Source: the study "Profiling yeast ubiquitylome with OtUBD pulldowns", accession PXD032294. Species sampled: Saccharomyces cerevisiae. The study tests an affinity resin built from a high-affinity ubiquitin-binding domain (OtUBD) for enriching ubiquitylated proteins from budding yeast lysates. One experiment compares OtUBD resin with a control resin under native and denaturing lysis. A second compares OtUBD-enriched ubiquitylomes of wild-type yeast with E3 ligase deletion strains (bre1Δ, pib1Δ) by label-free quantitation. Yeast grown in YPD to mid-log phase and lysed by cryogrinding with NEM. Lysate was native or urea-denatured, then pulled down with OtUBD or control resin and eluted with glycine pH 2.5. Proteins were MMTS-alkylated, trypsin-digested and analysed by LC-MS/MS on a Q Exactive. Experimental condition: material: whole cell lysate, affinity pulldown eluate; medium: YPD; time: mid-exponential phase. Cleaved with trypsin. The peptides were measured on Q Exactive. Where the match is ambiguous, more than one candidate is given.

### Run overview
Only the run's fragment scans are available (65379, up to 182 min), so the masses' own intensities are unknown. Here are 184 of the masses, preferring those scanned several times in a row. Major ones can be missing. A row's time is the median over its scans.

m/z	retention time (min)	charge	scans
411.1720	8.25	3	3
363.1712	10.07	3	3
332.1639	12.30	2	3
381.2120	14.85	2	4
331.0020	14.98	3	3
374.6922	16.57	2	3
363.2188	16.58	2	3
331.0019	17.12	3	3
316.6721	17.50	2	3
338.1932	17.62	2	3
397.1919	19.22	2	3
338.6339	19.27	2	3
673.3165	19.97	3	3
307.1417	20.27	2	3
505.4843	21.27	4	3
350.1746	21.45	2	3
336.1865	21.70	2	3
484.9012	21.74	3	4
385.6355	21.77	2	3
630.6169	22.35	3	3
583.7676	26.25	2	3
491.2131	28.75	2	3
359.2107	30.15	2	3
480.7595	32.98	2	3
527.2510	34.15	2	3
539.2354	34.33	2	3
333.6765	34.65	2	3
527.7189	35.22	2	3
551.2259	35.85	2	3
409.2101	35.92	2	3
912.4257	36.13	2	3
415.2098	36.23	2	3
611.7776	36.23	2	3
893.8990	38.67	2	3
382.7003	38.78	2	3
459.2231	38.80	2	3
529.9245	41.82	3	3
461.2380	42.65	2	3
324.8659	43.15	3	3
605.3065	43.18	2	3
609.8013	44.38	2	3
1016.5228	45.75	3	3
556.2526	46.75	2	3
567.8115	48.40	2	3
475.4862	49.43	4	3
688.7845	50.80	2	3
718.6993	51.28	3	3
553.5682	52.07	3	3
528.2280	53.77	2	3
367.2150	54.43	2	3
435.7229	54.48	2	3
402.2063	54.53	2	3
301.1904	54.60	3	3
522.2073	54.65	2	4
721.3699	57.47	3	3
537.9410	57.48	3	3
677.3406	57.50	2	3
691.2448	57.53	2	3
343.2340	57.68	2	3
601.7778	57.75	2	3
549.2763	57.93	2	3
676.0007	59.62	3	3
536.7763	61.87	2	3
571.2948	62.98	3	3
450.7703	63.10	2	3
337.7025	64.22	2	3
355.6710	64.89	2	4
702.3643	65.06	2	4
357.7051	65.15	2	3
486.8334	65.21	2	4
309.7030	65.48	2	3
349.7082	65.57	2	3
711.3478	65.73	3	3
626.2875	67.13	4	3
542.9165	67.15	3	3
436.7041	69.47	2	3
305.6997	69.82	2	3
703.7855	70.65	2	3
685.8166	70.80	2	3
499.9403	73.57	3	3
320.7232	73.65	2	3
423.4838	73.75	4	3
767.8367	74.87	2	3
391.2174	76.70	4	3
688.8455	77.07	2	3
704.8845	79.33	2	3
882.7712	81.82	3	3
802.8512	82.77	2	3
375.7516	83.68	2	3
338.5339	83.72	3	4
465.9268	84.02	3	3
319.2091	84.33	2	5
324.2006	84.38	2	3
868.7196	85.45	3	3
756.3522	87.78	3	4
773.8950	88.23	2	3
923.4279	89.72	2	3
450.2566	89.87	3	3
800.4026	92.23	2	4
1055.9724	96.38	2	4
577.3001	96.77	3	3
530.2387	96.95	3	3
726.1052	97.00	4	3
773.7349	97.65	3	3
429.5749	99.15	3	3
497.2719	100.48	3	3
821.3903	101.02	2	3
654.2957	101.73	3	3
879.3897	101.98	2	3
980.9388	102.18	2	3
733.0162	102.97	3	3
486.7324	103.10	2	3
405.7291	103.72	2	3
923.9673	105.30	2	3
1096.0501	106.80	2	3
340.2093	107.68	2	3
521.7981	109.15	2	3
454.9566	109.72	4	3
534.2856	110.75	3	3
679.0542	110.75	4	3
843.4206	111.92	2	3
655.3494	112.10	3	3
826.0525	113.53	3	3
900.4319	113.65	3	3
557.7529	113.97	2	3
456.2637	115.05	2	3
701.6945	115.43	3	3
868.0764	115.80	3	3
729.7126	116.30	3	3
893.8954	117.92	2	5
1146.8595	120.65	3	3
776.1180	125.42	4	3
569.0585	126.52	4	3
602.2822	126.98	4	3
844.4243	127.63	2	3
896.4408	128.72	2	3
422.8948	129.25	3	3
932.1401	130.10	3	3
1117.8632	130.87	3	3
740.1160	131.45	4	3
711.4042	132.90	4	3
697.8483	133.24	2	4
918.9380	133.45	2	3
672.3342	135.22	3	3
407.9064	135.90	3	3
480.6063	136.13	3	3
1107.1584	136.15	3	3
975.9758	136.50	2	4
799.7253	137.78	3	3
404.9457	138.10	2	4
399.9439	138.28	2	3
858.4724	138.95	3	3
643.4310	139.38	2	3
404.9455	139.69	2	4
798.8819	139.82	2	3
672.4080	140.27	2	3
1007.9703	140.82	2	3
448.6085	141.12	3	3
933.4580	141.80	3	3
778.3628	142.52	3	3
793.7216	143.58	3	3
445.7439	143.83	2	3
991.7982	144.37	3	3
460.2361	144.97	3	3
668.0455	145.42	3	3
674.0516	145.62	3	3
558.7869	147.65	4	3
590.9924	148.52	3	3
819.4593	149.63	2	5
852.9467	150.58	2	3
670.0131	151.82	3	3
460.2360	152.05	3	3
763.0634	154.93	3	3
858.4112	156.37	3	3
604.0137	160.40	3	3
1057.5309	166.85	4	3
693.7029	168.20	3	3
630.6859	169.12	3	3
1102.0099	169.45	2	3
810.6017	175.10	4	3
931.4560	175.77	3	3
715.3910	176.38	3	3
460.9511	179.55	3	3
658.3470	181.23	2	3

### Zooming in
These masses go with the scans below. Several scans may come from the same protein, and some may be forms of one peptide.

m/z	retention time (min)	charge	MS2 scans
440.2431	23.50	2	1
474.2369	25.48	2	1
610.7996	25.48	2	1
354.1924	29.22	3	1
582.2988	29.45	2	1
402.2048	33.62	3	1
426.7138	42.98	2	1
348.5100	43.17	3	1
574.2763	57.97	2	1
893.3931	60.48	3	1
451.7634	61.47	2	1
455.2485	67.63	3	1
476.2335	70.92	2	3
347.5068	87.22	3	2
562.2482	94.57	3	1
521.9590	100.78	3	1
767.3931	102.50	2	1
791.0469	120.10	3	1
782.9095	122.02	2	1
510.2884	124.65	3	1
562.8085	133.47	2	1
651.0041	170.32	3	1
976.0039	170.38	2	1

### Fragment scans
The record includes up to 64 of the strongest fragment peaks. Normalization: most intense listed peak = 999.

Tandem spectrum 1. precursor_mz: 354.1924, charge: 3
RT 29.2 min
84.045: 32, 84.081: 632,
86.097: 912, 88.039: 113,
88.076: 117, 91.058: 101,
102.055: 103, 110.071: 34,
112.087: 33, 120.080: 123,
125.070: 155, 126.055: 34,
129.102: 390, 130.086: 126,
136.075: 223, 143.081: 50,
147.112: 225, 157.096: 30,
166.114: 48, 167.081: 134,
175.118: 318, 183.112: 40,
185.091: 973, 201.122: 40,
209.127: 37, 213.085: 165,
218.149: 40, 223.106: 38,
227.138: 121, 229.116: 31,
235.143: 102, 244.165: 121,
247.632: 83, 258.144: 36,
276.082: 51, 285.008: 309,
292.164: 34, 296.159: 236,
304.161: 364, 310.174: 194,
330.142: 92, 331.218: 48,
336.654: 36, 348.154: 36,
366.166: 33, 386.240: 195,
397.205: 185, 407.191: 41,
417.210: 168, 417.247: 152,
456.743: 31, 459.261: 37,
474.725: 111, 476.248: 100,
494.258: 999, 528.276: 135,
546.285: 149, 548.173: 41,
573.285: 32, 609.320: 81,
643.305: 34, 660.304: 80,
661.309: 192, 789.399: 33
Suggested sequence: KEKEELER
Certainty: 99%
Protein: Serine/threonine-protein kinase GIN4 (GIN4, Q12263)
Assignments: 84.045 = E-H2O immonium | 84.081 = K-NH3 immonium | 86.097 = L/I immonium | 102.055 = E immonium | 112.087 = R-NH3 immonium | 175.118 = y1+ | 209.127 = y3++ | 258.144 = b2+ | 304.161 = y2+ | 386.240 = b3+ | 417.247 = y3+ | 528.276 = y4-H2O+ | 546.285 = y4+

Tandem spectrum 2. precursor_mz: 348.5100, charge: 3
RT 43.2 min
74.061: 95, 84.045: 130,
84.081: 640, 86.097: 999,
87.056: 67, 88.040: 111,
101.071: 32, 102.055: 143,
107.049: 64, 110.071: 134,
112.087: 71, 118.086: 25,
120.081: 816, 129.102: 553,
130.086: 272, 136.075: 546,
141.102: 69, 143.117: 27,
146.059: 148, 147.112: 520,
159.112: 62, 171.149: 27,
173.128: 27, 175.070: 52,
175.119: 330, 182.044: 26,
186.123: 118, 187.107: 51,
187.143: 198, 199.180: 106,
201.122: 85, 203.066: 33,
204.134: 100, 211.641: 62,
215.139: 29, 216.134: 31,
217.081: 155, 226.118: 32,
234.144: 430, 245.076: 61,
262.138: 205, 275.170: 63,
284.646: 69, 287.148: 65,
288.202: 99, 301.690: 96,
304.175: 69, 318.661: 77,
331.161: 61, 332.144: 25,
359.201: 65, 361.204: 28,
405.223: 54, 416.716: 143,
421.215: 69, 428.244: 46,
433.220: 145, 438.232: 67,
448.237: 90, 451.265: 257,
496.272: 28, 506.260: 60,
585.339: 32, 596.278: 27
Suggested sequence: FREYSVDK
Certainty: 99%
Protein: Nucleolar protein 9 (NOP9, P47077)
Assignments: 74.061 = y1++ | 84.045 = E-H2O immonium | 84.081 = K-NH3 immonium | 88.040 = D immonium | 102.055 = E immonium | 112.087 = R-NH3 immonium | 120.081 = F immonium | 129.102 = y1-H2O+ | 130.086 = y1-NH3+ | 136.075 = Y immonium | 147.112 = y1+ | 262.138 = y2+ | 287.148 = b2-NH3+ | 304.175 = b2+ | 361.204 = y3+ | 405.223 = a3+ | 433.220 = b3+ | 448.237 = y4+ | 596.278 = b4+

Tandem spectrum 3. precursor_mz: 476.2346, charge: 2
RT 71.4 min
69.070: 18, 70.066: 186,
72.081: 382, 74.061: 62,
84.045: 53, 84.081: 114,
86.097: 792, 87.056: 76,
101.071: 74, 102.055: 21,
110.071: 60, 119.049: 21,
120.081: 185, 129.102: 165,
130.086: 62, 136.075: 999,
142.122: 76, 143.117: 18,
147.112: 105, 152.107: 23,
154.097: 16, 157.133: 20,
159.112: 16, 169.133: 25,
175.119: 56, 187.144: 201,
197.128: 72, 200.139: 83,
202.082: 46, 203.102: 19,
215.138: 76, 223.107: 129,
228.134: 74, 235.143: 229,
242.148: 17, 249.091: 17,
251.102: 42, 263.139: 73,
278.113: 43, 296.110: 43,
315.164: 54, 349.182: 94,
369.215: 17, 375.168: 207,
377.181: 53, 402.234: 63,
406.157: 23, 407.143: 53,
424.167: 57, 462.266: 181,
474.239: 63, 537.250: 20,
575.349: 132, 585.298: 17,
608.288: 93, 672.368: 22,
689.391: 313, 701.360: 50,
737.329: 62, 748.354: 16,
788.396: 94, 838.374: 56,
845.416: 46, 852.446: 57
Suggested sequence: LTEAIQC(mmts)K
Certainty: 99%
Protein: Gamma-glutamyl phosphate reductase (PRO2, P54885)
Assignments: 74.061 = T immonium | 84.045 = E-H2O immonium | 84.081 = K-NH3 immonium | 86.097 = L/I immonium | 101.071 = Q immonium | 102.055 = E immonium | 129.102 = y1-H2O+ | 130.086 = y1-NH3+ | 147.112 = y1+ | 187.144 = a2+ | 197.128 = b2-H2O+ | 215.138 = b2+ | 296.110 = y2+ | 406.157 = y3-H2O+ | 407.143 = y3-NH3+ | 424.167 = y3+ | 537.250 = y4+ | 608.288 = y5+ | 737.329 = y6+ | 838.374 = y7+
Probable co-eluting peptide: VYNIISSR (2+, m/z 476.27): 175.119 = y1+ | 263.139 = b2+ | 349.182 = y3+ | 377.181 = b3+ | 462.266 = y4+ | 575.349 = y5+ | 689.391 = y6+

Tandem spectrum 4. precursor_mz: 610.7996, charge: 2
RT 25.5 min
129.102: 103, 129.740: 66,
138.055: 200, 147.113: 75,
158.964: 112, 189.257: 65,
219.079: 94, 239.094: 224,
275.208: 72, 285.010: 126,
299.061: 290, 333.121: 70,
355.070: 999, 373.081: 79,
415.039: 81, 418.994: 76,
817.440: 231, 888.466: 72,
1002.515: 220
Suggested sequence: AM(ox)NAAENEVKK
Certainty: 99%
Protein: Sphingolipid C4-hydroxylase SUR2 (SUR2, P38992)
Assignments: 129.102 = y1-H2O+ | 147.113 = y1+ | 219.079 = b2+ | 275.208 = y2+ | 333.121 = b3+ | 817.440 = y7+ | 888.466 = y8+ | 1002.515 = y9+

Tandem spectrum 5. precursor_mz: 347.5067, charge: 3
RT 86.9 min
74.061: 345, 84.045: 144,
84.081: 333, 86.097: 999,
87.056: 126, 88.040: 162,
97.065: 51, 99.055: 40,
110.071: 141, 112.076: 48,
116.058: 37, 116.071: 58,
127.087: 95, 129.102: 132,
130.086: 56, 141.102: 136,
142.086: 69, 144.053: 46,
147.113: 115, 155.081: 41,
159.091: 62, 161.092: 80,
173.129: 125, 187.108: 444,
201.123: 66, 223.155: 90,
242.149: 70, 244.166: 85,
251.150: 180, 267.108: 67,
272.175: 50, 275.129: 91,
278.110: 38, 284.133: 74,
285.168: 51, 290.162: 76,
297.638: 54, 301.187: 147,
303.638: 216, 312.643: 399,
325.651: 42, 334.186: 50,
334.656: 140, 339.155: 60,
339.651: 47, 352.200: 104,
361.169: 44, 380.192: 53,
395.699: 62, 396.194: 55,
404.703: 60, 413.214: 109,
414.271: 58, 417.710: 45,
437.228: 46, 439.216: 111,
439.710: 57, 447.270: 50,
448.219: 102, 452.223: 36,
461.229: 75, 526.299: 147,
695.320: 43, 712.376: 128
Suggested sequence: TNGFFTPEK
Certainty: 80%
Protein: Uncharacterized protein YLR111W (YLR111W, Q12528), if the peptide is right
Assignments: 74.061 = y1++ | 84.045 = E-H2O immonium | 84.081 = K-NH3 immonium | 87.056 = N immonium | 129.102 = y1-H2O+ | 130.086 = y1-NH3+ | 147.113 = y1+ | 187.108 = y3++ | 404.703 = y7-NH3++ | 413.214 = y7++ | 461.229 = y8-H2O++

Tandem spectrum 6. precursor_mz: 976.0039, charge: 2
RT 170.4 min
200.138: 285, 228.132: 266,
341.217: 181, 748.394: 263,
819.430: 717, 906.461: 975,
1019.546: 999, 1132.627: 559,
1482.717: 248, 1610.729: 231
Suggested sequence: NILESC(mmts)LLLSASTLGNTR
Certainty: 90%
Protein: Nucleolar protein 9 (NOP9, P47077)
Assignments: 200.138 = a2+ | 228.132 = b2+ | 341.217 = b3+ | 748.394 = y7+ | 819.430 = y8+ | 906.461 = y9+ | 1019.546 = y10+ | 1132.627 = y11+

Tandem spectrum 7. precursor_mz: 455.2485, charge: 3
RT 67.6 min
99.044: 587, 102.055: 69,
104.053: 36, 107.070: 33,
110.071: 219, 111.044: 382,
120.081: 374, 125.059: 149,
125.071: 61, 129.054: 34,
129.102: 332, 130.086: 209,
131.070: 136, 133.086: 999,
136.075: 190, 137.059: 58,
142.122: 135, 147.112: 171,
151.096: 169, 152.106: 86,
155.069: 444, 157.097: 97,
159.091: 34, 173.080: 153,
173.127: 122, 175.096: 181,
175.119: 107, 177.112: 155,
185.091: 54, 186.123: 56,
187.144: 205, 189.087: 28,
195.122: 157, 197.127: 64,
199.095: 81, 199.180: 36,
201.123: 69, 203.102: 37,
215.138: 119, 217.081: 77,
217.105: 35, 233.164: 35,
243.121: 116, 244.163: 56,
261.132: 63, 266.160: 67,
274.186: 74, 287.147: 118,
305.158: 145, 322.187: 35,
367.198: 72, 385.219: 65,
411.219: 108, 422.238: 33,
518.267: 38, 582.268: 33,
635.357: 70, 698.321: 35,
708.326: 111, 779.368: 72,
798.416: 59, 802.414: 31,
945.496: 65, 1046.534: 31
Suggested sequence: LTTTFYHITHK selected as M+2
Certainty: 95%
Protein: Vacuolar protein sorting-associated protein 53 (VPS53, P47061)
Assignments: 110.071 = H immonium | 120.081 = F immonium | 129.102 = y1-H2O+ | 130.086 = y1-NH3+ | 136.075 = Y immonium | 147.112 = y1+ | 187.144 = a2+ | 197.127 = b2-H2O+ | 215.138 = b2+ | 266.160 = y2-H2O+ | 385.219 = y3+ | 635.357 = y5+ | 798.416 = y6+ | 945.496 = y7+ | 1046.534 = y8+

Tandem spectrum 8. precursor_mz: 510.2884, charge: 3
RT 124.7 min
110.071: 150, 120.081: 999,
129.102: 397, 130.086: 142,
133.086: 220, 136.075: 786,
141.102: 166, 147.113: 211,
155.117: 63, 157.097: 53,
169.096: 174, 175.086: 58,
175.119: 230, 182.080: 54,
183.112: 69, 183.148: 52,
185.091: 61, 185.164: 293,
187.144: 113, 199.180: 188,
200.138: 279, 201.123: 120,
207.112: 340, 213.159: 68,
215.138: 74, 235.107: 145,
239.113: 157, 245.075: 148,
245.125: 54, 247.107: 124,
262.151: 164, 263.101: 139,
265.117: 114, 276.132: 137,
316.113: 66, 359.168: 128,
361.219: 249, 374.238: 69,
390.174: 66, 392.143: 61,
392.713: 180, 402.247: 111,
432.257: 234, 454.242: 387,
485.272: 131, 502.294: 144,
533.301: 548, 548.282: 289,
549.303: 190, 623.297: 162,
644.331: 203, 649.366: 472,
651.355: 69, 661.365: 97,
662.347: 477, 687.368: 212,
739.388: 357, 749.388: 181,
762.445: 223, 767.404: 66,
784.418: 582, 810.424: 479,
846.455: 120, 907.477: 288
Suggested sequence: NLTHSLTLFQNLK
Certainty: 99%
Protein: Vacuolar protein sorting-associated protein 53 (VPS53, P47061)
Assignments: 110.071 = H immonium | 120.081 = F immonium | 129.102 = y1-H2O+ | 130.086 = y1-NH3+ | 147.113 = y1+ | 200.138 = a2+ | 374.238 = y3+ | 390.174 = int FQN | 432.257 = y7++ | 485.272 = y4-NH3+ | 502.294 = y4+ | 649.366 = y5+ | 651.355 = y11++ | 749.388 = b7-H2O+ | 762.445 = y6+ | 767.404 = b7+

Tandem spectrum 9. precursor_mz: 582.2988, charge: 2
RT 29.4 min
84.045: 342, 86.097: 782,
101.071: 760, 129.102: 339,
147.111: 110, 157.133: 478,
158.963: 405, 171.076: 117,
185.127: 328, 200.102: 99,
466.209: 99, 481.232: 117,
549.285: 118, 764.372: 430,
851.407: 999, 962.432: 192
Suggested sequence: LAQSGGTSSEVK
Certainty: 90%
Protein: MAU2 chromatid cohesion factor homolog (SCC4, P40090)
Assignments: 84.045 = E-H2O immonium | 86.097 = L/I immonium | 101.071 = Q immonium | 129.102 = y1-H2O+ | 147.111 = y1+ | 157.133 = a2+ | 185.127 = b2+ | 200.102 = int AQ | 481.232 = y10-H2O++ | 549.285 = y5+ | 764.372 = y8+ | 851.407 = y9+ | 962.432 = y10-NH3+

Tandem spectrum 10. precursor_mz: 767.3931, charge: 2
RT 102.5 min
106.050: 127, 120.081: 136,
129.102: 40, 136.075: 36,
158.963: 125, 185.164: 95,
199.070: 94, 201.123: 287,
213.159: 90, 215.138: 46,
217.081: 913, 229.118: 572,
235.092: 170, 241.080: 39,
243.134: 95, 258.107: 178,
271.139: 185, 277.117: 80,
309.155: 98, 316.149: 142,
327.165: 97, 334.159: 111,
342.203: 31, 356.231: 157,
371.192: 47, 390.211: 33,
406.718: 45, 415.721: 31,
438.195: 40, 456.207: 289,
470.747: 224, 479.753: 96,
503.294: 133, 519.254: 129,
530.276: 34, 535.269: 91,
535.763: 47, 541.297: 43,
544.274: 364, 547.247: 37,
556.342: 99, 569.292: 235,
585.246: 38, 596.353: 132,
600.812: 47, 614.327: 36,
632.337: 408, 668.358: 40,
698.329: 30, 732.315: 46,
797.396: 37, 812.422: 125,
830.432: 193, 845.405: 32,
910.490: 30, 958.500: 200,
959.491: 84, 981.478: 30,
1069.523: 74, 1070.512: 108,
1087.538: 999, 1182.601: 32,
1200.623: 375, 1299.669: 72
Suggested sequence: LK(gg)FEPTQEIVES
Certainty: 45%
Protein: Myo-inositol transporter 2 (ITR2, P30606), if the peptide is right
Assignments: 106.050 = y1+ | 120.081 = F immonium | 185.164 = int IV-CO | 201.123 = int VE-CO | 213.159 = int IV | 215.138 = int EI-CO | 217.081 = y2-H2O+ | 229.118 = int VE | 235.092 = y2+ | 243.134 = int EI | 258.107 = int QE | 277.117 = int FE | 309.155 = int PTQ-H2O | 316.149 = y3-H2O+ | 327.165 = int PTQ | 334.159 = y3+ | 342.203 = int EIV | 356.231 = b2+ | 371.192 = int QEI | 390.211 = int K(gg)F | 406.718 = b6-H2O++ | 415.721 = b6++ | 456.207 = int EPTQ | 470.747 = b7-H2O++ | 479.753 = b7++ | 503.294 = b3+ | 519.254 = int K(gg)FE | 535.269 = b8-H2O++ | 535.763 = b8-NH3++ | 544.274 = b8++ | 569.292 = int PTQEI | 600.812 = b9++ | 614.327 = b4-H2O+ | 632.337 = b4+ | 668.358 = int PTQEIV | 812.422 = b6-H2O+ | 830.432 = b6+ | 958.500 = b7+ | 1069.523 = b8-H2O+ | 1070.512 = b8-NH3+ | 1087.538 = b8+ | 1182.601 = b9-H2O+ | 1200.623 = b9+ | 1299.669 = b10+

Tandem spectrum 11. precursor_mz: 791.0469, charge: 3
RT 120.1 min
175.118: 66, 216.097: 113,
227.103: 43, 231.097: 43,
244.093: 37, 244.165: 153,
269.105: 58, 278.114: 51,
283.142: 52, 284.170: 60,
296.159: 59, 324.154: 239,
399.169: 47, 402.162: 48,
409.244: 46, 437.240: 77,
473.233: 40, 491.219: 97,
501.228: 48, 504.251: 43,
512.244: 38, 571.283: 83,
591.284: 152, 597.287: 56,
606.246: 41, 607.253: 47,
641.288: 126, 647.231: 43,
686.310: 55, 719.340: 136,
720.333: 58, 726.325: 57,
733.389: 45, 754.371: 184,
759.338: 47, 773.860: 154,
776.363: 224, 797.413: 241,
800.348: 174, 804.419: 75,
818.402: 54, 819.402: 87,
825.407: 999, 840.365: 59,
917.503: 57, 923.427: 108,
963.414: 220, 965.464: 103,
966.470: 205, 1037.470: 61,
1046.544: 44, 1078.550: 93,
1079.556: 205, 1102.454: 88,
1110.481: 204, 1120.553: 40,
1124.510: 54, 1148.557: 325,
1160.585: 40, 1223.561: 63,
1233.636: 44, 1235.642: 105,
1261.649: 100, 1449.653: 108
Suggested sequence: (ac)-SRPEELAPPEIFYNDSEAHK
Certainty: 99%
Protein: 18S rRNA (guanine(1575)-N(7))-methyltransferase (BUD23, P25627)
Assignments: 227.103 = int PE | 278.114 = int YN | 284.170 = y2+ | 324.154 = int PPE | 437.240 = int PPEI | 512.244 = b4+ | 571.283 = y5+ | 641.288 = b5+ | 686.310 = y6+ | 754.371 = b6+ | 773.860 = y13++ | 797.413 = a7+ | 800.348 = y7+ | 825.407 = b7+ | 963.414 = y8+ | 1110.481 = y9+ | 1120.553 = a10+ | 1148.557 = b10+ | 1223.561 = y10+ | 1233.636 = a11+ | 1261.649 = b11+ | 1449.653 = y12+
Probable co-eluting peptide: MHSQLENFDFSNFGQSSNAGR (3+, m/z 791.68): 175.118 = y1+ | 269.105 = b2+ | 504.251 = y5+ | 591.284 = y6+ | 719.340 = y7+ | 726.325 = b6+ | 776.363 = y8+ | 840.365 = b7+ | 923.427 = y9+ | 1037.470 = y10+ | 1102.454 = b9+ | 1124.510 = y11+

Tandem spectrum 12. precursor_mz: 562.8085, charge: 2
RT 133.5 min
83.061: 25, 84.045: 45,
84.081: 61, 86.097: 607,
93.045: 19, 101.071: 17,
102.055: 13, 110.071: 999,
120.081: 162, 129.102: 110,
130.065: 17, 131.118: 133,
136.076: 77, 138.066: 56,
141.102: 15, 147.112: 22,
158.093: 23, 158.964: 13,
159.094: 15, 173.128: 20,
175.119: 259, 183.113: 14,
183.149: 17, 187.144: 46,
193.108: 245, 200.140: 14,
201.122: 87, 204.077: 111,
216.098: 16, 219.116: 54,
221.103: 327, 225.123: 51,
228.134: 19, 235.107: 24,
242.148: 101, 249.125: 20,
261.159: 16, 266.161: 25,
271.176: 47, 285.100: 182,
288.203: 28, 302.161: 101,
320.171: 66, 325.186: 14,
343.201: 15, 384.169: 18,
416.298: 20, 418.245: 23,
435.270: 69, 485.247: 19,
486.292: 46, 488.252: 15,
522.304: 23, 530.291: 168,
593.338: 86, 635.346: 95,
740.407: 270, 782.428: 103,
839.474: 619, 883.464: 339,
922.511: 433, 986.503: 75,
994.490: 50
Suggested sequence: LQTFAEFLR
Certainty: 99%
Protein: Probable transcription factor TDA9 (TDA9, Q04545)
Assignments: 84.045 = E-H2O immonium | 86.097 = L/I immonium | 101.071 = Q immonium | 102.055 = E immonium | 120.081 = F immonium | 158.093 = y1-NH3+ | 175.119 = y1+ | 225.123 = b2-NH3+ | 242.148 = b2+ | 271.176 = y2-NH3+ | 288.203 = y2+ | 325.186 = b3-H2O+ | 343.201 = b3+ | 418.245 = y3-NH3+ | 435.270 = y3+ | 635.346 = y5+ | 782.428 = y6+ | 883.464 = y7+ | 994.490 = y8-NH3+

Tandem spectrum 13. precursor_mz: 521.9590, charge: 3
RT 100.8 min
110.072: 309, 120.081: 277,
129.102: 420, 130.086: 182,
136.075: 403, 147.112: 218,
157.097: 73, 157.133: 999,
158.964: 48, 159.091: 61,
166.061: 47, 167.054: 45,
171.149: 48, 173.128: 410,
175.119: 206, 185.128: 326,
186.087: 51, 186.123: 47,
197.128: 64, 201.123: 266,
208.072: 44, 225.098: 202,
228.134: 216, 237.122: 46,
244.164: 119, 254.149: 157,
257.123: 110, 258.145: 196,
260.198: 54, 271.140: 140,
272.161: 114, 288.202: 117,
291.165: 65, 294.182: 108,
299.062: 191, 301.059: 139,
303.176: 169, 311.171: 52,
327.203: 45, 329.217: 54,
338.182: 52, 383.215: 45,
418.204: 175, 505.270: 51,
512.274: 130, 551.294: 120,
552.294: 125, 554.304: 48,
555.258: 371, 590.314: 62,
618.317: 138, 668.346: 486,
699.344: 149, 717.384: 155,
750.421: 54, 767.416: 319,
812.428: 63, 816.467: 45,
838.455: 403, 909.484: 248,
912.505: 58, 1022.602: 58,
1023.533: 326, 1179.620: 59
Suggested sequence: AISLGVNAAVIHDAGR
Certainty: 99%
Protein: Peptidyl-tRNA hydrolase 2 (PTH2, P34222)
Assignments: 110.072 = H immonium | 129.102 = int GV-CO | 157.097 = int GV | 157.133 = a2+ | 173.128 = int IS-CO | 175.119 = y1+ | 185.128 = b2+ | 186.087 = int NA | 201.123 = int IS | 244.164 = a3+ | 254.149 = b3-H2O+ | 257.123 = int NAA | 258.145 = int SLG | 271.140 = int GVN | 272.161 = b3+ | 303.176 = y3+ | 418.204 = y4+ | 512.274 = y10++ | 555.258 = y5+ | 590.314 = y12++ | 668.346 = y6+ | 767.416 = y7+ | 838.455 = y8+ | 909.484 = y9+ | 1023.533 = y10+ | 1179.620 = y12+

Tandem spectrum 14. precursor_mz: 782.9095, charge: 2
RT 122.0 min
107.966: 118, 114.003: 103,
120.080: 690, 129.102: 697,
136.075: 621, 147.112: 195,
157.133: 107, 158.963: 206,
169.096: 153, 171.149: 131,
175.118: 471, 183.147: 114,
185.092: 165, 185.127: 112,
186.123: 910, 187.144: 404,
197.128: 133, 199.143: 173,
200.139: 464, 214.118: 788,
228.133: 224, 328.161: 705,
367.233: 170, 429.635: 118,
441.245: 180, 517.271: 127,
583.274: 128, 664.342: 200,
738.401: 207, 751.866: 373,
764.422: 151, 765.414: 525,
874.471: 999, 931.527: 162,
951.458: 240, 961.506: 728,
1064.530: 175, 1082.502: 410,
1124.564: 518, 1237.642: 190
Suggested sequence: NVNLYSPLFQNQK
Certainty: 99%
Protein: Probable transcription factor TDA9 (TDA9, Q04545)
Assignments: 120.080 = F immonium | 129.102 = y1-H2O+ | 136.075 = Y immonium | 147.112 = y1+ | 185.092 = int SP | 186.123 = a2+ | 200.139 = int NL-CO | 214.118 = b2+ | 228.133 = int NL | 328.161 = b3+ | 441.245 = b4+ | 517.271 = y4+ | 664.342 = y5+ | 874.471 = y7+ | 961.506 = y8+ | 1124.564 = y9+ | 1237.642 = y10+

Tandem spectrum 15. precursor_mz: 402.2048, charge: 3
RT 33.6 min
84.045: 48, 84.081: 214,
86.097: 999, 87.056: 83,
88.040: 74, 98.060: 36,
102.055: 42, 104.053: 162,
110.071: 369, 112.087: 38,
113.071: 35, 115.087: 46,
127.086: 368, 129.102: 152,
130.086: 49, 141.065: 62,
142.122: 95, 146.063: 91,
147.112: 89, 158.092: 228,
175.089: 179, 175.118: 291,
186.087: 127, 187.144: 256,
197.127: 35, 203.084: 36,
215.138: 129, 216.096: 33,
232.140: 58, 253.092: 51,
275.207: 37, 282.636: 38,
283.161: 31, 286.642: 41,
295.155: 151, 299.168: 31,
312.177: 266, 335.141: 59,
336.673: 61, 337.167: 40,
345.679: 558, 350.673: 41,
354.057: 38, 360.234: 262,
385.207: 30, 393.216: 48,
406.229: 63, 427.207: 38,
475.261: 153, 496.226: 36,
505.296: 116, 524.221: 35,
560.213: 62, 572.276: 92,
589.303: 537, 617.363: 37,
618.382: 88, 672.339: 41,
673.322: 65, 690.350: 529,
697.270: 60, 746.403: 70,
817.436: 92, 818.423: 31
Compared with scan 4, the neutral mass is about 15.99 Da lighter. The peaks in common include scan 4's y1+, y2+ and y7+. Shifted by that mass: scan 4's b2+ to 203.084.
Suggested sequence: AMNAAENEVKK
Certainty: 90%
Protein: Sphingolipid C4-hydroxylase SUR2 (SUR2, P38992)
Assignments: 84.045 = E-H2O immonium | 84.081 = K-NH3 immonium | 87.056 = N immonium | 102.055 = E immonium | 104.053 = M immonium | 129.102 = y1-H2O+ | 130.086 = y1-NH3+ | 147.112 = y1+ | 175.089 = a2+ | 203.084 = b2+ | 275.207 = y2+ | 617.363 = y5+ | 746.403 = y6+ | 817.436 = y7+
Probable co-eluting peptide: NAIVGTTK (2+, m/z 402.23): 186.087 = b2+ | 299.168 = b3+ | 406.229 = y4+ | 505.296 = y5+ | 618.382 = y6+

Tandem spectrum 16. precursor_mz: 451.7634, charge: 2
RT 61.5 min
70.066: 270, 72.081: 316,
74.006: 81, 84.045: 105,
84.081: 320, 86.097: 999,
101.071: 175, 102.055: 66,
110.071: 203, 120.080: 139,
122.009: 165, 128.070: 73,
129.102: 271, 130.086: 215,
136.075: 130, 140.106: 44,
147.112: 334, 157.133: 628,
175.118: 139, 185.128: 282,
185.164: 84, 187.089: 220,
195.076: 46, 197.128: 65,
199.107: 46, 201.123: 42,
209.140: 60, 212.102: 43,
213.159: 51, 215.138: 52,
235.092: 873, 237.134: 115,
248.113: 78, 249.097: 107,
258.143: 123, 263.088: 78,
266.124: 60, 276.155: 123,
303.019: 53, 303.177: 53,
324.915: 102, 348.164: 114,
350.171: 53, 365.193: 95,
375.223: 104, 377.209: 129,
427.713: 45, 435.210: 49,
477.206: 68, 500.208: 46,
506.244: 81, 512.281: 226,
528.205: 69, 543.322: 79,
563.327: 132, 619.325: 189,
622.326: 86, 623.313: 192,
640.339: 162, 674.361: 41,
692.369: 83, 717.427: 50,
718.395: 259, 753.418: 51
Suggested sequence: ALVLETEK
Certainty: 99%
Protein: Nucleolar protein 9 (NOP9, P47077)
Assignments: 72.081 = V immonium | 84.045 = E-H2O immonium | 84.081 = K-NH3 immonium | 86.097 = L/I immonium | 102.055 = E immonium | 129.102 = y1-H2O+ | 130.086 = y1-NH3+ | 147.112 = y1+ | 157.133 = a2+ | 185.128 = b2+ | 258.143 = y2-H2O+ | 276.155 = y2+ | 506.244 = y4+ | 619.325 = y5+ | 718.395 = y6+

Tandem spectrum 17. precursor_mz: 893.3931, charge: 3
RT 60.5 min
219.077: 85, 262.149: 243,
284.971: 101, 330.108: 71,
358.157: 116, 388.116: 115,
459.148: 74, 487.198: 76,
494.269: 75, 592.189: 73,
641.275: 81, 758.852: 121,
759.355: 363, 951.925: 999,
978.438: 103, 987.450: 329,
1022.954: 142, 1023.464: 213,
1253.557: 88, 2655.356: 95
Suggested sequence: IDEEM(ox)AAPSSDGNAGDDNLREVNSR
Certainty: 90%
Protein: Vacuolar lysine transporter YPQ1 (YPQ1, Q12010)
Assignments: 219.077 = int M(ox)A | 262.149 = y2+ | 358.157 = b3+ | 487.198 = b4+ | 494.269 = y8++ | 641.275 = b6-CH4SO+ | 758.852 = y14++ | 951.925 = y18++ | 978.438 = y19-H2O++ | 987.450 = y19++ | 1022.954 = y20++ | 1023.464 = y20++ 13C

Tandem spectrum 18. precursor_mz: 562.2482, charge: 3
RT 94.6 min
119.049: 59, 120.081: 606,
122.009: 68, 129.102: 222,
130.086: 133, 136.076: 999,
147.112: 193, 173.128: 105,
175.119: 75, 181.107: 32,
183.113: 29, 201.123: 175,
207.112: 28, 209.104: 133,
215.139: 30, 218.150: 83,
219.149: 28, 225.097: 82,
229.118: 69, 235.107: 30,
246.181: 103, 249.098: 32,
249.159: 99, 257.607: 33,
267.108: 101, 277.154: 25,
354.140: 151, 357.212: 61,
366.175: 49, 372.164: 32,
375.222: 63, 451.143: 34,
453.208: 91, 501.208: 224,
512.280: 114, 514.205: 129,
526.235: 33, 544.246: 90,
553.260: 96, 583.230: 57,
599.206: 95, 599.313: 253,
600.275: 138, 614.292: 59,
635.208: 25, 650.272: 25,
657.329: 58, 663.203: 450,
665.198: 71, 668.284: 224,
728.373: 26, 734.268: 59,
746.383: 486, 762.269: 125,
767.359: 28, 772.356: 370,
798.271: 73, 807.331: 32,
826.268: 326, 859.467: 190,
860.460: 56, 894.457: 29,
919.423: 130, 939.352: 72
Suggested sequence: HAM(ox)TGC(mmts)YLFSHEVK
Certainty: 99%
Protein: Dolichyl-phosphate-mannose--protein mannosyltransferase 1 (PMT1, P33775)
Assignments: 120.081 = F immonium | 129.102 = y1-H2O+ | 130.086 = y1-NH3+ | 136.076 = Y immonium | 147.112 = y1+ | 181.107 = a2+ | 201.123 = int EV-CO | 207.112 = int FS-CO | 209.104 = b2+ | 225.097 = int SH | 229.118 = int EV | 235.107 = int FS | 246.181 = y2+ | 249.098 = int HE-H2O | 249.159 = int YL-CO | 257.607 = b5++ | 267.108 = int HE | 277.154 = int YL | 354.140 = int SHE | 357.212 = y3-H2O+ | 366.175 = int HEV | 372.164 = int FSH | 375.222 = y3+ | 453.208 = int SHEV | 501.208 = int FSHE | 512.280 = y4+ | 514.205 = b5+ | 599.206 = b6-CH4SO+ | 599.313 = y5+ | 635.208 = a6+ | 663.203 = b6+ | 728.373 = y6-H2O+ | 746.383 = y6+ | 762.269 = b7-CH4SO+ | 798.271 = a7+ | 826.268 = b7+ | 859.467 = y7+ | 939.352 = b8+

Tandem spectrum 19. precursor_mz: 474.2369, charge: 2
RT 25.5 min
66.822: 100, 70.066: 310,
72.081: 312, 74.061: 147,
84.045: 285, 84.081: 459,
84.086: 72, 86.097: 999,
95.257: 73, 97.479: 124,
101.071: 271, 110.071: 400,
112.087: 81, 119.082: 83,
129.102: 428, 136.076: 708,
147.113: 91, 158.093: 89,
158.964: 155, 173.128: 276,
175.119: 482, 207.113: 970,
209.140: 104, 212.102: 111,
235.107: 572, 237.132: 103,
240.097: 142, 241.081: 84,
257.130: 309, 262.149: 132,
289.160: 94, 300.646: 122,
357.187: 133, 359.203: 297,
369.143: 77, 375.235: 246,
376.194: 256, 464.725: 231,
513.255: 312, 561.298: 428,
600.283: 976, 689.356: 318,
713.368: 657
Suggested sequence: AYLSHSNR
Certainty: 99%
Protein: Cop9 signalosome complex subunit 12 (CSN12, P47130)
Assignments: 86.097 = L/I immonium | 110.071 = H immonium | 112.087 = R-NH3 immonium | 136.076 = Y immonium | 158.093 = y1-NH3+ | 175.119 = y1+ | 207.113 = a2+ | 235.107 = b2+ | 257.130 = y4++ | 289.160 = y2+ | 300.646 = y5++ | 357.187 = y6++ | 376.194 = y3+ | 513.255 = y4+ | 600.283 = y5+ | 713.368 = y6+

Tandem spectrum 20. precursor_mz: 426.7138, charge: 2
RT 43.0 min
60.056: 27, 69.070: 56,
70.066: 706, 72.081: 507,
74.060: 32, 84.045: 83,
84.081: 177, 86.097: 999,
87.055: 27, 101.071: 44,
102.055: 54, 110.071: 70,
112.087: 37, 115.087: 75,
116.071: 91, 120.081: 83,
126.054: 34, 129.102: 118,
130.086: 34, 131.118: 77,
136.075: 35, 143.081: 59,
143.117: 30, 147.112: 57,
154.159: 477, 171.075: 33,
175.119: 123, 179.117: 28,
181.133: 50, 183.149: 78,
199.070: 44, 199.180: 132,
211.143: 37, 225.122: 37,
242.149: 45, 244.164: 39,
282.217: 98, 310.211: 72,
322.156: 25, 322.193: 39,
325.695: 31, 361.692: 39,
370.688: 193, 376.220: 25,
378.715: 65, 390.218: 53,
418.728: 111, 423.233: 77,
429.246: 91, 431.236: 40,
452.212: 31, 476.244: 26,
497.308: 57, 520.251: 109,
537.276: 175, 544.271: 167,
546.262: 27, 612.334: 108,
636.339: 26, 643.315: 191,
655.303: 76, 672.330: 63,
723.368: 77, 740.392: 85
Suggested sequence: ESVNTFR
Certainty: 99%
Protein: Gamma-glutamyl phosphate reductase (PRO2, P54885)
Assignments: 72.081 = V immonium | 74.060 = T immonium | 84.045 = E-H2O immonium | 87.055 = N immonium | 102.055 = a1+ | 112.087 = R-NH3 immonium | 120.081 = F immonium | 175.119 = y1+ | 199.070 = b2-H2O+ | 322.193 = y2+ | 423.233 = y3+ | 520.251 = y4-NH3+ | 537.276 = y4+ | 636.339 = y5+ | 723.368 = y6+

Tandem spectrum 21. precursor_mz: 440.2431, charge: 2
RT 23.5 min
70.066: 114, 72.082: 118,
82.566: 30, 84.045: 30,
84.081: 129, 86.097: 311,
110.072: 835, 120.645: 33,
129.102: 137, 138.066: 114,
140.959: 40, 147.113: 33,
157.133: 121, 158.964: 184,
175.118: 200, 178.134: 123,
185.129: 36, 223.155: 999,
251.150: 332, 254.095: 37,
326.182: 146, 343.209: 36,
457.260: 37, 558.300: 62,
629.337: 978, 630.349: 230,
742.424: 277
Suggested sequence: HIATNPAR
Certainty: 99%
Protein: Peptidyl-tRNA hydrolase 2 (PTH2, P34222)
Assignments: 70.066 = P immonium | 86.097 = L/I immonium | 110.072 = H immonium | 157.133 = int IA-CO | 175.118 = y1+ | 185.129 = int IA | 223.155 = a2+ | 251.150 = b2+ | 326.182 = y3-NH3+ | 343.209 = y3+ | 457.260 = y4+ | 558.300 = y5+ | 629.337 = y6+ | 742.424 = y7+

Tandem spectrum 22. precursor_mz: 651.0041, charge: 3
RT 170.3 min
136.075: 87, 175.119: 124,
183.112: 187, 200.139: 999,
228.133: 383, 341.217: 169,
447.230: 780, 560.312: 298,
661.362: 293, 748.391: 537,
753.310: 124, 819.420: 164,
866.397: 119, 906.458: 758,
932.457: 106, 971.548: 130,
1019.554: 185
Same neutral mass as scan 6, at another charge and at about the same time. Recurring here: scan 6's b2+, b3+, y7+, y8+, y9+ and y10+.
Suggested sequence: NILESC(mmts)LLLSASTLGNTR
Certainty: 99%
Protein: Nucleolar protein 9 (NOP9, P47077)
Assignments: 175.119 = y1+ | 200.139 = a2+ | 228.133 = b2+ | 341.217 = b3+ | 447.230 = y4+ | 560.312 = y5+ | 661.362 = y6+ | 748.391 = y7+ | 819.420 = y8+ | 906.458 = y9+ | 932.457 = b8+ | 1019.554 = y10+

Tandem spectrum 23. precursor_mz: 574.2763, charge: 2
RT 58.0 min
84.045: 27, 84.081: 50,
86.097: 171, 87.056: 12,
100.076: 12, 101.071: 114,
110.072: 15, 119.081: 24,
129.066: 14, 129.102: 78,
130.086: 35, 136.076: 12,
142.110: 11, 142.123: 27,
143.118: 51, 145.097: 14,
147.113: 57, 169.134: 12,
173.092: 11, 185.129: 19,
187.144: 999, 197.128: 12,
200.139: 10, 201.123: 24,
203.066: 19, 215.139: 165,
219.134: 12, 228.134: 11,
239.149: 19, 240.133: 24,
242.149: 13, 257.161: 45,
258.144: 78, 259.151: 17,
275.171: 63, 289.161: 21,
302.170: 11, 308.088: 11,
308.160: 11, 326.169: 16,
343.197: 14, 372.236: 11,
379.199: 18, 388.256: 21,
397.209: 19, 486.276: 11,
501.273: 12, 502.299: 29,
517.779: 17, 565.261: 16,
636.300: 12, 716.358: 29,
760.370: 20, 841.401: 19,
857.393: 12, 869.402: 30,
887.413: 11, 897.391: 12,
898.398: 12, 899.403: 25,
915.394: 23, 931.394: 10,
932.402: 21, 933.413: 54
Suggested sequence: TLSGFMNYSK
Certainty: 90%
Protein: 1,3-beta-glucan synthase component FKS3 (FKS3, Q04952)
Assignments: 84.081 = K-NH3 immonium | 86.097 = L/I immonium | 87.056 = N immonium | 129.102 = y1-H2O+ | 130.086 = y1-NH3+ | 136.076 = Y immonium | 147.113 = y1+ | 187.144 = a2+ | 197.128 = b2-H2O+ | 201.123 = int LS | 215.139 = b2+ | 240.133 = int LSG-H2O | 258.144 = int LSG | 302.170 = b3+ | 379.199 = y3-H2O+ | 397.209 = y3+ | 915.394 = y8-H2O+ | 933.413 = y8+

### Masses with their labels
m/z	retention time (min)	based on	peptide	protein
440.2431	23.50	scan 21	HIATNPAR	PTH2
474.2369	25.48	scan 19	AYLSHSNR	CSN12
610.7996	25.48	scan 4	AM(ox)NAAENEVKK	SUR2
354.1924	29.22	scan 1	KEKEELER	GIN4
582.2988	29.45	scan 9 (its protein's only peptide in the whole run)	LAQSGGTSSEVK	SCC4 (rests on one peptide)
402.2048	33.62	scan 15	AMNAAENEVKK	SUR2
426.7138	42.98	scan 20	ESVNTFR	PRO2
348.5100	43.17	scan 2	FREYSVDK	NOP9
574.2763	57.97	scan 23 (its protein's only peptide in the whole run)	TLSGFMNYSK	FKS3 (rests on one peptide)
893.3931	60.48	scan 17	IDEEM(ox)AAPSSDGNAGDDNLREVNSR	YPQ1
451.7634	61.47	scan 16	ALVLETEK	NOP9
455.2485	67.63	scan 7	LTTTFYHITHK selected as M+2	VPS53
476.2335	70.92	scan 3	LTEAIQC(mmts)K	PRO2
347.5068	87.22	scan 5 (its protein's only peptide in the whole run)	TNGFFTPEK (uncertain)	YLR111W, if the peptide is right (rests on one peptide)
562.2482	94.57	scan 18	HAM(ox)TGC(mmts)YLFSHEVK	PMT1
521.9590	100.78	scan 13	AISLGVNAAVIHDAGR	PTH2
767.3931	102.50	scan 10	LK(gg)FEPTQEIVES (only a guess)	ITR2, if the peptide is right
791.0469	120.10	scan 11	(ac)-SRPEELAPPEIFYNDSEAHK	BUD23
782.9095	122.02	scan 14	NVNLYSPLFQNQK	TDA9
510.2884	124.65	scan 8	NLTHSLTLFQNLK	VPS53
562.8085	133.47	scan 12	LQTFAEFLR	TDA9
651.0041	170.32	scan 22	NILESC(mmts)LLLSASTLGNTR	NOP9
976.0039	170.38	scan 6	NILESC(mmts)LLLSASTLGNTR	NOP9

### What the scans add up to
- Scans 2, 6, 16 and 22: 3 peptides of Nucleolar protein 9 (NOP9, P47077). These scans cover residues 291-298, 459-476 and 588-595 of its 666 residues.
- Scans 3 and 20: 2 peptides of Gamma-glutamyl phosphate reductase (PRO2, P54885). These scans cover residues 150-156 and 308-315 of its 456 residues.
- Scans 7 and 8: 2 peptides of Vacuolar protein sorting-associated protein 53 (VPS53, P47061). These scans cover residues 103-115 and 280-290 of its 822 residues.
- Scans 12 and 14: 2 peptides of Probable transcription factor TDA9 (TDA9, Q04545). These scans cover residues 598-610 and 1159-1167 of its 1251 residues.
- Scans 13 and 21: 2 peptides of Peptidyl-tRNA hydrolase 2 (PTH2, P34222). These scans cover residues 119-126 and 162-177 of its 208 residues.